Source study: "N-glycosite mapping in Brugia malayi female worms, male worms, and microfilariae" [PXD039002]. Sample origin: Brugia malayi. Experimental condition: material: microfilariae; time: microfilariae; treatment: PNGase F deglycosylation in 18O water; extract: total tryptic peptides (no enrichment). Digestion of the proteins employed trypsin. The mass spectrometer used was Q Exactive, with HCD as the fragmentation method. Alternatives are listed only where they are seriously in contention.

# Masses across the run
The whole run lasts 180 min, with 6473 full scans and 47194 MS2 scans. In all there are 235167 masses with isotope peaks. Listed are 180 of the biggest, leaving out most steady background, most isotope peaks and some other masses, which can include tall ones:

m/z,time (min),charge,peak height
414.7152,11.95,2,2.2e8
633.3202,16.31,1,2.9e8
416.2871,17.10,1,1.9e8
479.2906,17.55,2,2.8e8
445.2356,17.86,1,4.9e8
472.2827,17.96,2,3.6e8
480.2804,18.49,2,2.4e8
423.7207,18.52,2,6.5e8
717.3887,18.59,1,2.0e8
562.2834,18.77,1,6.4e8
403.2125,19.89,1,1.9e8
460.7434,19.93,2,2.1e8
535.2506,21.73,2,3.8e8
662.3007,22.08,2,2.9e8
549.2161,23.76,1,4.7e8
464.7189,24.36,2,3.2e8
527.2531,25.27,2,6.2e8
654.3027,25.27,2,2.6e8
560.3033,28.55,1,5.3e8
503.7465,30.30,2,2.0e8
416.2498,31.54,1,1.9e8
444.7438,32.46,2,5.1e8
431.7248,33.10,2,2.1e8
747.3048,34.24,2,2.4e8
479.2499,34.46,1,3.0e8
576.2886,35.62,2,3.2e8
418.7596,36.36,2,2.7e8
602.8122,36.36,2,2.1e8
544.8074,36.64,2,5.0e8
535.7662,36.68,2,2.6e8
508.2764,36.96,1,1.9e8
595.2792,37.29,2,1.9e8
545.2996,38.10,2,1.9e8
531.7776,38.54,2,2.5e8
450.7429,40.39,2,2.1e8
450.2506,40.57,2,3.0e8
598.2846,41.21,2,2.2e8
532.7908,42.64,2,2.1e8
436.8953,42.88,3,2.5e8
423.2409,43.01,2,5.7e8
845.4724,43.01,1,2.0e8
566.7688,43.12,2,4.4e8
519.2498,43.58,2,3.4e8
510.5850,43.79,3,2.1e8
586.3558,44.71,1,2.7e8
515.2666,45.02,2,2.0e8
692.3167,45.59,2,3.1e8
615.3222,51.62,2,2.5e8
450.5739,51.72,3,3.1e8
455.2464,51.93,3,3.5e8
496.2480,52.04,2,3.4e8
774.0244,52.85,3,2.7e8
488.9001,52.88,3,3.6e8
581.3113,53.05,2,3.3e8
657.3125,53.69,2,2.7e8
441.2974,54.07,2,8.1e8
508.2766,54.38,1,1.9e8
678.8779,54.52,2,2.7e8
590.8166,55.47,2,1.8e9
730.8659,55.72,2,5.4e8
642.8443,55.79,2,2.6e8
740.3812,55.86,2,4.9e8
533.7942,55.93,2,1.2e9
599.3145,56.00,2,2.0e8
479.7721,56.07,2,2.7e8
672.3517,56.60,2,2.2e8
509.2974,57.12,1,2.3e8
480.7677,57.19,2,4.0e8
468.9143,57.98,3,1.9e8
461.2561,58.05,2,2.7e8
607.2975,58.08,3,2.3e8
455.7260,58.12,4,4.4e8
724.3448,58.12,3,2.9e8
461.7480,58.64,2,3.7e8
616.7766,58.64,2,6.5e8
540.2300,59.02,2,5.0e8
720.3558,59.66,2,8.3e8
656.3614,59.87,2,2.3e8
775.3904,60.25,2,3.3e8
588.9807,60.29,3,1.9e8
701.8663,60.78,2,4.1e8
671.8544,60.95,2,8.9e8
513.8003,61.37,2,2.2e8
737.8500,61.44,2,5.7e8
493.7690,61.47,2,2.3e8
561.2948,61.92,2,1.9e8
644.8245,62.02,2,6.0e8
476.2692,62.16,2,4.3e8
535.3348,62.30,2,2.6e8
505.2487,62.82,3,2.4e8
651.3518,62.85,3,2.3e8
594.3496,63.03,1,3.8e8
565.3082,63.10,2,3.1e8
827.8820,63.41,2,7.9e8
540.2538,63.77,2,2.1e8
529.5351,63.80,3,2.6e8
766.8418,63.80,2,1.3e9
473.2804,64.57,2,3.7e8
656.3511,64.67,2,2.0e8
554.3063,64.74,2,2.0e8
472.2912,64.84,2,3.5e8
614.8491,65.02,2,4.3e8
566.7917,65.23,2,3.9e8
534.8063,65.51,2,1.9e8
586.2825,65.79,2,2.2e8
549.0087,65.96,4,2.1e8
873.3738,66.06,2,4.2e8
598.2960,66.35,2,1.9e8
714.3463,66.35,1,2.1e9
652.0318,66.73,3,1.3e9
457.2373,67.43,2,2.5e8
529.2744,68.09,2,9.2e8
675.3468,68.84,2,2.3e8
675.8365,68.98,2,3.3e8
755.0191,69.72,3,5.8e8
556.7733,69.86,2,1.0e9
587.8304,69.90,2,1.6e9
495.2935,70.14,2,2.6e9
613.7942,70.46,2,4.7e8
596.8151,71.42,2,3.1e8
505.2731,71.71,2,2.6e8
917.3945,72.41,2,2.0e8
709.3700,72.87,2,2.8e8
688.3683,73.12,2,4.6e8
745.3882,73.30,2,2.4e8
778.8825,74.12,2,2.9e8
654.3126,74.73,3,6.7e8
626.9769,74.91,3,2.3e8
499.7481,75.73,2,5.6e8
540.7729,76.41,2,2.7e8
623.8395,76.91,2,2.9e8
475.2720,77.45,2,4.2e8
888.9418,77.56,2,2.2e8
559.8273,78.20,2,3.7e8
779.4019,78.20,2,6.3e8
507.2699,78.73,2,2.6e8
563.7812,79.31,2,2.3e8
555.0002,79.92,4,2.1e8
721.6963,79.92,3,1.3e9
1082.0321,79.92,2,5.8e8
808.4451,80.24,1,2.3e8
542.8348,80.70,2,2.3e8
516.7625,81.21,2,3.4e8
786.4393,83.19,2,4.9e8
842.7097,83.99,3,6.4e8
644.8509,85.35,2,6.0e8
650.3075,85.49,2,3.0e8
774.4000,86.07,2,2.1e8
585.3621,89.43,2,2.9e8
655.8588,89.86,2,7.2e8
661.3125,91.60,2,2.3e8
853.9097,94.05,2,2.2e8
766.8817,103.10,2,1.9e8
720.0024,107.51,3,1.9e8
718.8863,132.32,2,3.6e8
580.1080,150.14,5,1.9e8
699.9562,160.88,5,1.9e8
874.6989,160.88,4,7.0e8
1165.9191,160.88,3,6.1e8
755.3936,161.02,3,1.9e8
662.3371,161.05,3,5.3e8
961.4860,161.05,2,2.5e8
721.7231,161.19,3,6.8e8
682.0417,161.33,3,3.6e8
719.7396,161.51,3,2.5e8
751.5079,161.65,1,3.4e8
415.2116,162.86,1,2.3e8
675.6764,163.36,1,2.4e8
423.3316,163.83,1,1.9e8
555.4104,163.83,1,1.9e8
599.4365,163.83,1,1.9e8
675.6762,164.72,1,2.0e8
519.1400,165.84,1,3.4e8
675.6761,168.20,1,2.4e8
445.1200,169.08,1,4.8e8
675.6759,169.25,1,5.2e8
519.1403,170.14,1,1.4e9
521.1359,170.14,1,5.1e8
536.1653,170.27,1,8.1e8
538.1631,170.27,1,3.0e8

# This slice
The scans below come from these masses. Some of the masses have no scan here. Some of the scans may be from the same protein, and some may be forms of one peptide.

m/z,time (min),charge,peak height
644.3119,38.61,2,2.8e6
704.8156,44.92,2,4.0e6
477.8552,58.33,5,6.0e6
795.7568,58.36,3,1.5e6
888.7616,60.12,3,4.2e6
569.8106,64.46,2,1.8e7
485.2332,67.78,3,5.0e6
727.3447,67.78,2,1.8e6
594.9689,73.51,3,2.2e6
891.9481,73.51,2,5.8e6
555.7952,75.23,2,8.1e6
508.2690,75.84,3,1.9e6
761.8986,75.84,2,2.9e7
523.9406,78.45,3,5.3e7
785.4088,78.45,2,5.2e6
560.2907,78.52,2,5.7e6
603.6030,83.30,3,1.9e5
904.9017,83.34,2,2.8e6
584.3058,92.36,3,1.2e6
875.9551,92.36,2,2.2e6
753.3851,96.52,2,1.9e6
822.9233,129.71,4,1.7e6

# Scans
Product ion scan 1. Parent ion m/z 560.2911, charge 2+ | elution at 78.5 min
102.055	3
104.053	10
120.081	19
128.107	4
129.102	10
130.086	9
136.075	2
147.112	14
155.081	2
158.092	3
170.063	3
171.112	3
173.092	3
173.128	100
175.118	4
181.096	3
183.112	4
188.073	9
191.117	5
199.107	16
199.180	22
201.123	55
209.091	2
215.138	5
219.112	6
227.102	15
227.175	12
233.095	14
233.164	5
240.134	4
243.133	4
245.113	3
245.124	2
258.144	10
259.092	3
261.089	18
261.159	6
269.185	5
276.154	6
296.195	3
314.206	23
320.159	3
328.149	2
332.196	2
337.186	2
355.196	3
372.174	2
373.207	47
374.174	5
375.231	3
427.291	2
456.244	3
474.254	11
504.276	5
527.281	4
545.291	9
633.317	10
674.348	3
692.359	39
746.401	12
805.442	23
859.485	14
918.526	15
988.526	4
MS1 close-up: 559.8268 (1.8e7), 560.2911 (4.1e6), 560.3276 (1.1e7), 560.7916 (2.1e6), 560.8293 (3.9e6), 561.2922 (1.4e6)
Ion assignments: y1 175.118 | y3 375.231 | y4 504.276 | y5 633.317 | y6 746.401 | y7 859.485 | y8 988.526 | b2 261.089 | b3 374.174 | y1-NH3 158.092 | y2-NH3 245.124 | a2 233.095 | Imm-E 102.055 | Imm-M 104.053
Rank 1: MELLEELSR 99%
Source protein: Uncharacterized protein (Bma-dig-1, A0A4E9F4E4)
Further peaks fit a co-eluting peptide: SLLIFATPEK (2+), giving y1 147.112 | b2 201.123 | y2 276.154 | b3 314.206 | y3 373.207 | b4 427.291 | y4 474.254 | y5 545.291 | y6 692.359 | y7 805.442 | y8 918.526

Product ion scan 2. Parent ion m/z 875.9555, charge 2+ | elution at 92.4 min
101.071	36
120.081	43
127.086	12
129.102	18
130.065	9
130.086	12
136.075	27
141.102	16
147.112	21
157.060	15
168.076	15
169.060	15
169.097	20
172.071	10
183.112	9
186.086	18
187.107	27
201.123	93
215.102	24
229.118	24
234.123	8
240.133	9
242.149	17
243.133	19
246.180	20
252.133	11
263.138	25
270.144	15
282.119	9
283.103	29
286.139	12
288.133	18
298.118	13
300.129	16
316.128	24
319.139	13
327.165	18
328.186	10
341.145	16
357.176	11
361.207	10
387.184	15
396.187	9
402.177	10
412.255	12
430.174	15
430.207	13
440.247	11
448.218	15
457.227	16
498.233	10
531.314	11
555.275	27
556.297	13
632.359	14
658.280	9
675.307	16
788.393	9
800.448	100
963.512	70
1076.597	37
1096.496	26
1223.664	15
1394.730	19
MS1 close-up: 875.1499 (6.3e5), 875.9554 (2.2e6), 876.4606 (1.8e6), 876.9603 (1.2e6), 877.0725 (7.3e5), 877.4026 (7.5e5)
Ion assignments: y1 147.112 | y2 246.180 | y3 361.207 | y5 531.314 | y6 632.359 | y8 800.448 | y9 963.512 | y10 1076.597 | y11 1223.664 | y13 1394.730 | b2 229.118 | b3 357.176 | b6 675.307 | b7 788.393 | y1-H2O 129.102 | y1-NH3 130.086 | b4-H2O 396.187 | b6-NH3 658.280 | a2 201.123 | int(PA-CO) 141.102 | int(PA) 169.097 | int(GN) 172.071 | int(QG) 186.086 | int(DV-CO) 187.107 | int(DV) 215.102 | int(IQ) 242.149 | int(PAT-H2O) 252.133 | int(PAT) 270.144 | int(GLD) 286.139 | int(QGN) 300.129 | int(GNF) 319.139 | int(PATG) 327.165 | int(LDV) 328.186 | int(TGLD) 387.184 | int(PATGL) 440.247 | int(PATGLD) 555.275 | Imm-Q 101.071 | Imm-F 120.081 | Imm-Y 136.075
Rank 1: DIQGNFIYPATGLDVK 99%
Source protein: Uncharacterized protein (Bma-dig-1, A0A4E9F4E4)

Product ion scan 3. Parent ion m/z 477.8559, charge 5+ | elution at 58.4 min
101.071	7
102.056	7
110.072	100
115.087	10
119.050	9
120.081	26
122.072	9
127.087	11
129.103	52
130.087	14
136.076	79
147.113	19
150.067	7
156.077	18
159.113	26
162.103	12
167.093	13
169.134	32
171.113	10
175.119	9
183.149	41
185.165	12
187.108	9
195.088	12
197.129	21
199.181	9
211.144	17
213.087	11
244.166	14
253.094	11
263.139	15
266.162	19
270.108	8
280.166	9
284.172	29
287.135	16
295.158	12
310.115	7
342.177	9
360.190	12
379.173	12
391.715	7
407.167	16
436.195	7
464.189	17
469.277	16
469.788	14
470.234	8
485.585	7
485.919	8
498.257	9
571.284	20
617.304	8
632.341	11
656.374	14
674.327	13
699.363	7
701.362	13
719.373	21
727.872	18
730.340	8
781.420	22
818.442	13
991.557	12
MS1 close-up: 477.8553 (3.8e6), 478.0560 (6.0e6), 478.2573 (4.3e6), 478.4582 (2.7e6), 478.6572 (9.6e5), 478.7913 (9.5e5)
Ion assignments: y1 147.113 | y2 284.172 | y4 470.234 | y5 571.284 | y7 781.420 | y9 991.557 | y13²⁺ 699.363 | y14²⁺ 727.872 | y14³⁺ 485.585 | b5 469.277 | b6 632.341 | b7 719.373 | b7²⁺ 360.190 | b8 818.442 | y1-H2O 129.103 | y1-NH3 130.087 | y2-H2O 266.162 | int(GPD) 270.108 | int(DGH) 310.115 | int(PDGH) 407.167 | int(PITAD) 498.257 | int(PDGHPL) 617.304 | Imm-H 110.072 | Imm-Y 136.076 | y14³⁺ 13C 485.919
Rank 1: SGKPVYSVIGPDGHPLPITADHK 99%
Source protein: Uncharacterized protein (Bma-dig-1, A0A4E9F4E4)

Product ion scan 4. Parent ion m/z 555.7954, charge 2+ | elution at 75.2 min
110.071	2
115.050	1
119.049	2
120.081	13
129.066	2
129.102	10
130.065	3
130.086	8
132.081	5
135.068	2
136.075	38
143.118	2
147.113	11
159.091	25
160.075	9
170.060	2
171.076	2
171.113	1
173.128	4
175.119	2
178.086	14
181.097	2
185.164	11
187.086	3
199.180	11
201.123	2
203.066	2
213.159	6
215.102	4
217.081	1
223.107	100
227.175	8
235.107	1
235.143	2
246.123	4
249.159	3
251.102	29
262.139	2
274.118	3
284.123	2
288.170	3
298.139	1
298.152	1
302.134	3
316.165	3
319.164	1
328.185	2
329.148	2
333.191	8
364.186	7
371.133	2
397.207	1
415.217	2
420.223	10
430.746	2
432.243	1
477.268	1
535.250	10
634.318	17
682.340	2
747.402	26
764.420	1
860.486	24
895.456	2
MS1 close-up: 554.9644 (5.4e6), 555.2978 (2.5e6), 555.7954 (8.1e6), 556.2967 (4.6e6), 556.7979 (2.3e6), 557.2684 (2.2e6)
Ion assignments: y1 147.113 | y2 333.191 | y3 420.223 | y4 535.250 | y5 634.318 | y6 747.402 | y7 860.486 | y7²⁺ 430.746 | b2 251.102 | b3 364.186 | b4 477.268 | y1-H2O 129.102 | y1-NH3 130.086 | y2-NH3 316.165 | a2 223.107 | int(LV-CO) 185.164 | int(IL-CO) 199.180 | int(DS) 203.066 | int(LV) 213.159 | int(VD) 215.102 | int(IL) 227.175 | int(SW-CO) 246.123 | int(SW) 274.118 | int(VDS-H2O) 284.123 | int(VDS) 302.134 | int(LVD) 328.185 | int(LVDS) 415.217 | Imm-Y 136.075 | Imm-W 159.091
Rank 1: SYILVDSWK 99%
Source protein: Uncharacterized protein (Bma-dig-1, A0A4E9F4E4)

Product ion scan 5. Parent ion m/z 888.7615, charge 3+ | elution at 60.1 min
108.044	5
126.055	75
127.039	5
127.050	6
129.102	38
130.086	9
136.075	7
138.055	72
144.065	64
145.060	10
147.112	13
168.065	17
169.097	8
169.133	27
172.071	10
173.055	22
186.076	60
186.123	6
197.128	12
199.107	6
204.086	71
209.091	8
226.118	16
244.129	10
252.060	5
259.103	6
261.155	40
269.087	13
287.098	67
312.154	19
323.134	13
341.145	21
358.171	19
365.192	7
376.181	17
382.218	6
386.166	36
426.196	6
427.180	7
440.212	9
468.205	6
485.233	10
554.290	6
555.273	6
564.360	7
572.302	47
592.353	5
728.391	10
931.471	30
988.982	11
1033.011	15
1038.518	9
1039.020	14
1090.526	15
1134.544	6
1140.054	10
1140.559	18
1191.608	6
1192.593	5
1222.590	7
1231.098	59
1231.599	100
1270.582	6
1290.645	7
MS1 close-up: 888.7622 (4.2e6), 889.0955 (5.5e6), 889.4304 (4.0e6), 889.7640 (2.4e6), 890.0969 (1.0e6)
Ion assignments: y1 147.112 | y2 261.155 | y3 376.181 | y5 572.302 | y7 728.391 | y12 1270.582 | y18²⁺ 931.471 | y19²⁺ 988.982 | y20²⁺ 1038.518 | b2 173.055 | b3 287.098 | b4 386.166 | b5 485.233 | b12 1191.608 | y1-H2O 129.102 | y1-NH3 130.086 | y2-NH3 244.129 | y3-H2O 358.171 | y5-H2O 554.290 | y5-NH3 555.273 | b3-H2O 269.087 | b5-NH3 468.205 | a2 145.060 | a3 259.103 | HexNAc fragment oxonium 138.055 | HexNAc fragment oxonium 144.065 | HexNAc-2H2O oxonium 168.065 | HexNAc-H2O oxonium 186.076 | HexNAc oxonium 204.086 | Y0²⁺ 1231.098 | int(PA) 169.097 | int(VP-CO) 169.133 | int(GN) 172.071 | int(VP) 197.128 | int(PT) 199.107 | int(PAG) 226.118 | int(VDP) 312.154 | int(DPAG) 341.145 | int(PAGR) 382.218 | int(PVDN) 426.196 | int(PAGRPI) 592.353 | y20²⁺ 13C 1039.020 | Y0²⁺ 13C 1231.599
Rank 1: DGNVVDPAGRPIPT[Glycan:O-HexNAc1]NDDGVPVDNK 90%
Source protein: Uncharacterized protein (Bma-dig-1, A0A4E9F4E4)

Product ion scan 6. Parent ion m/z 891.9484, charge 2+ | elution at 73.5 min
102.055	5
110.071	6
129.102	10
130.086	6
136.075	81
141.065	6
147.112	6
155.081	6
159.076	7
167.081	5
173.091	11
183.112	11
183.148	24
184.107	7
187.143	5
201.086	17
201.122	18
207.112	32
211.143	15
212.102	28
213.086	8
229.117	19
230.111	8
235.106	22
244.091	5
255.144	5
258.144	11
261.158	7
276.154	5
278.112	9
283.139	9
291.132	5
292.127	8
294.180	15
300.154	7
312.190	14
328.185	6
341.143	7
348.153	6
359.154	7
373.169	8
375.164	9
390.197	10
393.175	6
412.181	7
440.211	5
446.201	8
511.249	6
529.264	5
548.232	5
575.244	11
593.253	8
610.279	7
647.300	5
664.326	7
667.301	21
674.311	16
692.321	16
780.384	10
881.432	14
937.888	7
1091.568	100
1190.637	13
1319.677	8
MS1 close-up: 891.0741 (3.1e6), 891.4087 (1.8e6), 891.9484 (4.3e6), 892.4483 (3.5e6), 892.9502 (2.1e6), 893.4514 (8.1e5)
Ion assignments: y1 147.112 | y2 276.154 | y3 390.197 | y5 610.279 | y6 667.301 | y7 780.384 | y8 881.432 | y10 1091.568 | y11 1190.637 | y12 1319.677 | b2 235.106 | b3 292.127 | b4 393.175 | b6 593.253 | b7 692.321 | y1-H2O 129.102 | y1-NH3 130.086 | y2-H2O 258.144 | y3-NH3 373.169 | b4-H2O 375.164 | b5-H2O 446.201 | b6-H2O 575.244 | b7-H2O 674.311 | a2 207.112 | a7 664.326 | int(GT-H2O) 141.065 | int(TA-H2O) 155.081 | int(GT) 159.076 | int(TA) 173.091 | int(PI-CO) 183.148 | int(AE) 201.086 | int(EV-CO) 201.122 | int(PI) 211.143 | int(AGT-H2O) 212.102 | int(EV) 229.117 | int(AGT) 230.111 | int(NE) 244.091 | int(YN) 278.112 | int(PIT-H2O) 294.180 | int(AEV) 300.154 | int(PIT) 312.190 | int(GTAE) 359.154 | Imm-E 102.055 | Imm-Y 136.075
Rank 1: YAGTAEVPITLGGYNEK 99%
Source protein: Uncharacterized protein (Bma-dig-1, A0A4E9F4E4)

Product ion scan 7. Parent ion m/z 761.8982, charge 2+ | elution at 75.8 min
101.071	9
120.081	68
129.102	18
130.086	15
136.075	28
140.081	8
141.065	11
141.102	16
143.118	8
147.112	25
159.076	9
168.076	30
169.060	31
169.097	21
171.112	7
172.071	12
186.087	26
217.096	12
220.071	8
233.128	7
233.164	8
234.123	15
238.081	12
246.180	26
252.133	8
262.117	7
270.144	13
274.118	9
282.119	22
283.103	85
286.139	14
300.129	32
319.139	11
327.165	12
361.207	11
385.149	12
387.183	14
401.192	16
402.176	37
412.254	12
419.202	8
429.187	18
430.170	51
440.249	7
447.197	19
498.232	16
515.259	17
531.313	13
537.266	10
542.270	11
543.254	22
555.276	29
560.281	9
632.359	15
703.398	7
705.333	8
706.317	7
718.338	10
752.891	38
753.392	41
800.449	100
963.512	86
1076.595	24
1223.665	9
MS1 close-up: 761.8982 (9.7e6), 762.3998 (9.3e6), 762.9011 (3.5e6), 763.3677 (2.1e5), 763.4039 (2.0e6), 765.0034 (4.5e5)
Against scan 2, the neutral mass is about 228.11 Da lighter. The peaks in common include that scan's y2, y3, y5, y6, y8, y9, y10 and y11. Moved by the same mass: that scan's b6 to 447.197 (b4 here), b7 to 560.281 (b5 here).
Ion assignments: y1 147.112 | y2 246.180 | y3 361.207 | y5 531.313 | y6 632.359 | y7 703.398 | y8 800.449 | y9 963.512 | y10 1076.595 | y11 1223.665 | b2 186.087 | b3 300.129 | b4 447.197 | b5 560.281 | y1-H2O 129.102 | y1-NH3 130.086 | b2-H2O 168.076 | b2-NH3 169.060 | b3-H2O 282.119 | b3-NH3 283.103 | b4-H2O 429.187 | b4-NH3 430.170 | b5-H2O 542.270 | b5-NH3 543.254 | b6-H2O 705.333 | b6-NH3 706.317 | a1 101.071 | a4 419.202 | prec-H2O²⁺ 752.891 | int(TG-H2O) 141.065 | int(PA-CO) 141.102 | int(GL-CO) 143.118 | int(TG) 159.076 | int(PA) 169.097 | int(GL) 171.112 | int(GN) 172.071 | int(NF-CO) 234.123 | int(PAT-H2O) 252.133 | int(NF) 262.117 | int(PAT) 270.144 | int(GLD) 286.139 | int(GNF) 319.139 | int(PATG) 327.165 | int(TGLD) 387.183 | int(PATGL) 440.249 | int(PATGLD) 555.276 | Imm-F 120.081 | Imm-Y 136.075 | prec-H2O²⁺ 13C 753.392
Rank 1: QGNFIYPATGLDVK 99%
Source protein: Uncharacterized protein (Bma-dig-1, A0A4E9F4E4)

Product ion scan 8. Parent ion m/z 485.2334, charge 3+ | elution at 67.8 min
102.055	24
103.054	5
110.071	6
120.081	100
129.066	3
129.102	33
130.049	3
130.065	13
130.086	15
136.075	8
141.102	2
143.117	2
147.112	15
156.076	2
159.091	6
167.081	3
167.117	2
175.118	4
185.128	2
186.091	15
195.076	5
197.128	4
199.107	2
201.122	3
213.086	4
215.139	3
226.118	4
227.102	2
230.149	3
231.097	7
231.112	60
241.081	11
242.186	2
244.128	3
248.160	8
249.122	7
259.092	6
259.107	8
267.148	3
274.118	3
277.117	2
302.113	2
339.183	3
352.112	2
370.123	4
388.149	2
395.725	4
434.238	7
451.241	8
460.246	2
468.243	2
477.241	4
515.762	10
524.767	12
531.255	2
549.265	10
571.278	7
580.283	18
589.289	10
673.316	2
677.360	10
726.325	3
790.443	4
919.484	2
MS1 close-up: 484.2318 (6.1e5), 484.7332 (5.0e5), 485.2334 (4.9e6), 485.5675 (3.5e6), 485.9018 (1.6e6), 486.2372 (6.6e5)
Ion assignments: y1 147.112 | y2 248.160 | y3 434.238 | y4 549.265 | y5 677.360 | y5²⁺ 339.183 | y6 790.443 | y6²⁺ 395.725 | y7 919.484 | y7²⁺ 460.246 | y8²⁺ 524.767 | y9²⁺ 589.289 | b2 277.117 | y1-H2O 129.102 | y1-NH3 130.086 | y2-H2O 230.149 | y4-H2O 531.255 | y7-H2O²⁺ 451.241 | y8-H2O²⁺ 515.762 | y9-H2O²⁺ 580.283 | b2-H2O 259.107 | b3-H2O 388.149 | a1 102.055 | a2 249.122 | int(EE-CO) 231.097 | int(EE-H2O) 241.081 | int(IK) 242.186 | int(KD) 244.128 | int(EE) 259.092 | int(DW-CO) 274.118 | int(DW) 302.113 | Imm-F 120.081 | Imm-W 159.091
Rank 1: EFEEEIKDWTK 99%
Source protein: Uncharacterized protein (Bma-dig-1, A0A4E9F4E4)

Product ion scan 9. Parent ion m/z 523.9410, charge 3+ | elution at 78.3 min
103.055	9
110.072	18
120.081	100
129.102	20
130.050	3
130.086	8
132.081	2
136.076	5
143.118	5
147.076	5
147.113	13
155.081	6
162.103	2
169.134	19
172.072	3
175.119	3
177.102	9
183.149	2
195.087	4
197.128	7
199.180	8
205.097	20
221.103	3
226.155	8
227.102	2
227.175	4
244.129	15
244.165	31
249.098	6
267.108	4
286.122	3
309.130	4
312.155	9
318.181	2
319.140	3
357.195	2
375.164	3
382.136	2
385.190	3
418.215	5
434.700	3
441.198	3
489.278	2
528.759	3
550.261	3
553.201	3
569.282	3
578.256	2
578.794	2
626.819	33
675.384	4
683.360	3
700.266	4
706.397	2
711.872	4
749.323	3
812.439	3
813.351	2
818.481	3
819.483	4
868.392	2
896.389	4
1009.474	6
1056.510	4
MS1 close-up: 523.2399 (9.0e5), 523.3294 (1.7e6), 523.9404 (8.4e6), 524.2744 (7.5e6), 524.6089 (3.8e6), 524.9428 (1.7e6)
Ion assignments: y1 147.113 | y2 244.165 | y6 675.384 | y7 812.439 | y9 1056.510 | y9²⁺ 528.759 | y11²⁺ 626.819 | y11³⁺ 418.215 | y12²⁺ 683.360 | y13²⁺ 711.872 | b2 205.097 | b3 318.181 | y1-H2O 129.102 | y1-NH3 130.086 | y2-H2O 226.155 | y10-H2O²⁺ 569.282 | a2 177.102 | int(PV-CO) 169.134 | int(GN) 172.072 | int(HG) 195.087 | int(PV) 197.128 | int(EH-H2O) 249.098 | int(EH) 267.108 | int(HGN) 309.130 | int(PVD) 312.155 | int(GNF) 319.140 | int(DEH) 382.136 | int(PVDE) 441.198 | int(PVDEH) 578.256 | Imm-H 110.072 | Imm-F 120.081
Rank 1: FGLPVDEHGNFLPK 99%
Source protein: Uncharacterized protein (Bma-dig-1, A0A4E9F4E4)

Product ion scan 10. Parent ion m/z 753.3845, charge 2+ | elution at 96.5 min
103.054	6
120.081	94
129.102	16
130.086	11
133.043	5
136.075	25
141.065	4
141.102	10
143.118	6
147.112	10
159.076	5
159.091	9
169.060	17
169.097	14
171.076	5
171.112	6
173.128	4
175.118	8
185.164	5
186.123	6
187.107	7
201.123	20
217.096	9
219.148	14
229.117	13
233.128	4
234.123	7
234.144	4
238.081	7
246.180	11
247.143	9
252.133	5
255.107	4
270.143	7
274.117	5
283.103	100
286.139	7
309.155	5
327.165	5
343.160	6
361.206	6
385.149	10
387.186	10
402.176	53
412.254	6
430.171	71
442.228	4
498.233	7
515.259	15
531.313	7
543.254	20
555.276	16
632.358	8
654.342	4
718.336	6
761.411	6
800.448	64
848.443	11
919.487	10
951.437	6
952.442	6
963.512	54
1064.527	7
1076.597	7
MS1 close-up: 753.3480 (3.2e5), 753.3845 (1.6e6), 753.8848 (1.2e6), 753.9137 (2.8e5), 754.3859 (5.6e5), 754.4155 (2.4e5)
Against scan 7, the neutral mass is about 17.03 Da lighter. The peaks in common include that scan's y1, y2, y3, y5, y6, y8, y9 and y10. Shifted by that mass: scan 7's b2 to 169.060, b3 to 283.103, b4 to 430.171, b5 to 543.254.
Ion assignments: y1 147.112 | y2 246.180 | y3 361.206 | y5 531.313 | y6 632.358 | y8 800.448 | y9 963.512 | y10 1076.597 | b2 169.060 | b3 283.103 | b4 430.171 | b5 543.254 | y1-H2O 129.102 | y1-NH3 130.086 | a2 141.065 | a3 255.107 | a4 402.176 | a5 515.259 | int(PA-CO) 141.102 | int(GL-CO) 143.118 | int(TG) 159.076 | int(PA) 169.097 | int(GL) 171.112 | int(LD-CO) 201.123 | int(LD) 229.117 | int(PAT-H2O) 252.133 | int(PAT) 270.143 | int(GLD) 286.139 | int(PATG) 327.165 | int(TGLD) 387.186 | int(PATGLD) 555.276 | Imm-F 120.081 | Imm-Y 136.075
Rank 1: [Gln->pyro-Glu]-QGNFIYPATGLDVK 99%
Source protein: Uncharacterized protein (Bma-dig-1, A0A4E9F4E4)

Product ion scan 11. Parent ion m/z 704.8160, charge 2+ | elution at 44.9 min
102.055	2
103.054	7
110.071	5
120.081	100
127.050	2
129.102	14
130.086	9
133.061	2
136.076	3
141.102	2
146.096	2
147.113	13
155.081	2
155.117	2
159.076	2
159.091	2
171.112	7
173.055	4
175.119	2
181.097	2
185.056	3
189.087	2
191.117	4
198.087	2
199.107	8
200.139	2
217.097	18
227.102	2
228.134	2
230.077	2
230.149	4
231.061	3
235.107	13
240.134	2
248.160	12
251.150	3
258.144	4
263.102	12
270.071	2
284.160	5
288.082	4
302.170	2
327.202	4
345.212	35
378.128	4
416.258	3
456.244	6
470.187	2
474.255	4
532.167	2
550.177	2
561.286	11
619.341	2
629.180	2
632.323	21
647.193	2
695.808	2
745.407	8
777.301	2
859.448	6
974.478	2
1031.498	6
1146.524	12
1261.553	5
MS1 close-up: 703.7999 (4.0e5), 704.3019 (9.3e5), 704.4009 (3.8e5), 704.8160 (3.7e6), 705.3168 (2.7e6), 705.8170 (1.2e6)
Ion assignments: y1 147.113 | y2 248.160 | y3 345.212 | y4 474.255 | y5 561.286 | y6 632.323 | y7 745.407 | y8 859.448 | y9 974.478 | y10 1031.498 | y11 1146.524 | y12 1261.553 | b2 263.102 | b3 378.128 | b5 550.177 | b7 777.301 | y1-H2O 129.102 | y1-NH3 130.086 | y2-H2O 230.149 | y3-H2O 327.202 | y4-H2O 456.244 | b5-H2O 532.167 | b6-NH3 647.193 | a2 235.107 | prec-H2O²⁺ 695.808 | int(AS) 159.076 | int(PT-CO) 171.112 | int(DG) 173.055 | int(PT-H2O) 181.097 | int(PT) 199.107 | int(NL-CO) 200.139 | int(EP) 227.102 | int(NL) 228.134 | int(DN) 230.077 | int(DD) 231.061 | int(DDG) 288.082 | Imm-E 102.055 | Imm-F 120.081
Rank 1: FDDGDNLASEPTK 99%
Source protein: Uncharacterized protein (Bma-dig-1, A0A4E9F4E4)

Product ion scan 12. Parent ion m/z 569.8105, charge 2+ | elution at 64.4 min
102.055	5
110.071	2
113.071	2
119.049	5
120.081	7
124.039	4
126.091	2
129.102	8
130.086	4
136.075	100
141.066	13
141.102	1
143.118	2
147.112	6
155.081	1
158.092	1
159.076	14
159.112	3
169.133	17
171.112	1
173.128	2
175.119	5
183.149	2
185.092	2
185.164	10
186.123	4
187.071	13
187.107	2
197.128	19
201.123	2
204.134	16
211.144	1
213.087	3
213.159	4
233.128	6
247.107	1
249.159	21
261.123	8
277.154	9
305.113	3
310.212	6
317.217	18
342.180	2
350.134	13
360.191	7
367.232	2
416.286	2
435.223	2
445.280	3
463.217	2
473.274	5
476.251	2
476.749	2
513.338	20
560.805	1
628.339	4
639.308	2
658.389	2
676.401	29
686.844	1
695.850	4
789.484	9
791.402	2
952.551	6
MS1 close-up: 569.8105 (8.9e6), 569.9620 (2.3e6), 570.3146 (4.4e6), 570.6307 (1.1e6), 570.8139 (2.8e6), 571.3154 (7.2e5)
Ion assignments: y1 147.112 | y2 204.134 | y3 317.217 | y4 416.286 | y5 513.338 | y6 676.401 | y7 789.484 | y8 952.551 | b2 187.071 | b3 350.134 | b4 463.217 | y1-H2O 129.102 | y1-NH3 130.086 | y2-H2O 186.123 | y2-NH3 187.107 | a2 159.076 | a4 435.223 | prec-H2O²⁺ 560.805 | int(IG-CO) 143.118 | int(PV-CO) 169.133 | int(IG) 171.112 | int(VI-CO) 185.164 | int(PV) 197.128 | int(VI) 213.159 | int(YP-CO) 233.128 | int(YI-CO) 249.159 | int(YP) 261.123 | int(YI) 277.154 | int(PVI) 310.212 | int(YPV) 360.191 | int(PVIG) 367.232 | int(IYPV) 473.274 | Imm-E 102.055 | Imm-Y 136.075
Rank 1: GEYIYPVIGK 99%
Source protein: Uncharacterized protein (Bma-dig-1, A0A4E9F4E4)

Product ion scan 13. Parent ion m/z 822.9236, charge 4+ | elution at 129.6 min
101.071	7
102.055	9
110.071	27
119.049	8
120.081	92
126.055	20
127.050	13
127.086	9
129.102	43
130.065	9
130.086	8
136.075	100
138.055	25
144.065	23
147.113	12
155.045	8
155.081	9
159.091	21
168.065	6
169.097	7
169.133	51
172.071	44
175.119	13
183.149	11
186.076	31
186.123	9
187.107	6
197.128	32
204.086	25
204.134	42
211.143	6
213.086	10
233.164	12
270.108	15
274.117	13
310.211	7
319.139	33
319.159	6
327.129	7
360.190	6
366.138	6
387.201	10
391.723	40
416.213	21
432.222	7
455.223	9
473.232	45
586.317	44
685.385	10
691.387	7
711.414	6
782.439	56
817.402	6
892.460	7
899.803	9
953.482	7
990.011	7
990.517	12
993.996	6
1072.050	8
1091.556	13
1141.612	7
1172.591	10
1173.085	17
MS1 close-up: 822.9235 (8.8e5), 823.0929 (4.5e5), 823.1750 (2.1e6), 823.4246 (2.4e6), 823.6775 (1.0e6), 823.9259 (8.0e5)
Ion assignments: none made
Rank 1: no peptide assigned

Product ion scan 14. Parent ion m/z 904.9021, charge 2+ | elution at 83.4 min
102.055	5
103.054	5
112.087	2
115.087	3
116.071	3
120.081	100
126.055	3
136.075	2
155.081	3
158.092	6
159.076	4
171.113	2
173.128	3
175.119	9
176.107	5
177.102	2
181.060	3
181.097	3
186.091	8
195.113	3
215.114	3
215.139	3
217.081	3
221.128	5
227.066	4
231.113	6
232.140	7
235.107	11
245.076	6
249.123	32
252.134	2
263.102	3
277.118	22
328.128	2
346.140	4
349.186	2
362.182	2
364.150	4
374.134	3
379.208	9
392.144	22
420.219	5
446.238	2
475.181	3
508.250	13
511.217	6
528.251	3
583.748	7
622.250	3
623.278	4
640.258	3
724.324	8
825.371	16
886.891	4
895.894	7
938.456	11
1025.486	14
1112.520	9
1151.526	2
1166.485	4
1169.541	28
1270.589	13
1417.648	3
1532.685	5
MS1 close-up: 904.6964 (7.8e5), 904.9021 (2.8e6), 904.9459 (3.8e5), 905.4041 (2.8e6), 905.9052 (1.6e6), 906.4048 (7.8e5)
Ion assignments: y1 175.119 | y2 232.140 | y3 379.208 | y4 508.250 | y5 623.278 | y6 724.324 | y7 825.371 | y8 938.456 | y9 1025.486 | y10 1112.520 | y11 1169.541 | y12 1270.589 | y13 1417.648 | y14 1532.685 | b2 277.118 | b3 392.144 | b5 640.258 | y1-NH3 158.092 | y2-NH3 215.114 | y3-NH3 362.182 | y11-H2O 1151.526 | b3-H2O 374.134 | b5-H2O 622.250 | a2 249.123 | a3 364.150 | prec-H2O²⁺ 895.894 | int(TG) 159.076 | int(LT) 215.139 | int(TD) 217.081 | int(ED-H2O) 227.066 | int(DF-CO) 235.107 | int(ED) 245.076 | int(DF) 263.102 | Imm-E 102.055 | Imm-R-NH3 112.087 | Imm-F 120.081
Rank 1: FEDFTGSSLTTDEFGR 99%
Source protein: Uncharacterized protein (Bma-dig-1, A0A4E9F4E4)

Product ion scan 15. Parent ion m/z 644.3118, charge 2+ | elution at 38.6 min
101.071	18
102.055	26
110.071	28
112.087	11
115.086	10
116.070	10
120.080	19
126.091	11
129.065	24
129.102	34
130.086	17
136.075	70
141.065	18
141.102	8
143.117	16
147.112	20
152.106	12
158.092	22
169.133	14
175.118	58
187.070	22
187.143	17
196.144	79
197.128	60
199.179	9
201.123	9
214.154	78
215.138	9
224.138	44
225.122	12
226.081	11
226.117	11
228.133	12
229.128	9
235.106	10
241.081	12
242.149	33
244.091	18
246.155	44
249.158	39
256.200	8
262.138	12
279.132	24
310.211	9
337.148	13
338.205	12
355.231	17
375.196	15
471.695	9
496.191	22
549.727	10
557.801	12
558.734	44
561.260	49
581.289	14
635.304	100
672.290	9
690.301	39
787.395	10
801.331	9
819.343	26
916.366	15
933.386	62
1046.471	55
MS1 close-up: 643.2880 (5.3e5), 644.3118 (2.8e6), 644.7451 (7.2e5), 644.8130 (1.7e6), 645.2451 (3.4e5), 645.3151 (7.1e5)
Ion assignments: y1 175.118 | y2 246.155 | y3 375.196 | y5 561.260 | y6 690.301 | y7 819.343 | y8 933.386 | y9 1046.471 | b2 242.149 | b3 355.231 | y1-NH3 158.092 | y2-NH3 229.128 | y6-H2O 672.290 | y7-H2O 801.331 | y8-NH3 916.366 | b2-H2O 224.138 | b2-NH3 225.122 | b3-NH3 338.205 | b5-NH3 581.289 | a1 101.071 | a2 214.154 | prec-H2O²⁺ 635.304 | int(EG) 187.070 | int(NE-H2O) 226.081 | int(IN) 228.133 | int(NE) 244.091 | Imm-E 102.055 | Imm-R-NH3 112.087
Rank 1: QLINEEGEEAR 99%
Source protein: Uncharacterized protein (Bma-dig-1, A0A4E9F4E4)

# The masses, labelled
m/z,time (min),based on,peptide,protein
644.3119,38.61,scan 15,QLINEEGEEAR,Bma-dig-1
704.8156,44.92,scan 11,FDDGDNLASEPTK,Bma-dig-1
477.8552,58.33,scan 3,SGKPVYSVIGPDGHPLPITADHK,Bma-dig-1
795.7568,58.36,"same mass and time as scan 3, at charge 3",SGKPVYSVIGPDGHPLPITADHK,Bma-dig-1
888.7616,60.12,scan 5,DGNVVDPAGRPIPT[Glycan:O-HexNAc1]NDDGVPVDNK,Bma-dig-1
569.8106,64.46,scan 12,GEYIYPVIGK,Bma-dig-1
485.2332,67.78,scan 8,EFEEEIKDWTK,Bma-dig-1
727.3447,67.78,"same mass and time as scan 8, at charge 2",EFEEEIKDWTK,Bma-dig-1
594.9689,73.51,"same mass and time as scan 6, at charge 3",YAGTAEVPITLGGYNEK,Bma-dig-1
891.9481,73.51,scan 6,YAGTAEVPITLGGYNEK,Bma-dig-1
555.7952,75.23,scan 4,SYILVDSWK,Bma-dig-1
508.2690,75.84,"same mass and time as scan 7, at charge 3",QGNFIYPATGLDVK,Bma-dig-1
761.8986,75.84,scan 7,QGNFIYPATGLDVK,Bma-dig-1
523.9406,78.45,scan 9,FGLPVDEHGNFLPK,Bma-dig-1
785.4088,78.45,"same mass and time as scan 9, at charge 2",FGLPVDEHGNFLPK,Bma-dig-1
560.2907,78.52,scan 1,MELLEELSR,Bma-dig-1
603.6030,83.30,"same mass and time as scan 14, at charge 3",FEDFTGSSLTTDEFGR,Bma-dig-1
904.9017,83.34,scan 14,FEDFTGSSLTTDEFGR,Bma-dig-1
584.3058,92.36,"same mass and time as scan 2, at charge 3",DIQGNFIYPATGLDVK,Bma-dig-1
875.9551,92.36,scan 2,DIQGNFIYPATGLDVK,Bma-dig-1
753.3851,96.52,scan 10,[Gln->pyro-Glu]-QGNFIYPATGLDVK,Bma-dig-1
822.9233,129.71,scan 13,unknown,-

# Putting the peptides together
- Scans 1, 2, 3, 4, 5, 6, 7, 8, 9, 10, 11, 12, 14 and 15: 13 peptides of Uncharacterized protein (Bma-dig-1, A0A4E9F4E4). These scans cover residues 2092-2104, 2303-2312, 3003-3018, 3061-3074, 3112-3135, 3164-3186, 4326-4336, 4492-4517, 4581-4600 and 4636-4651 of its 6469 residues.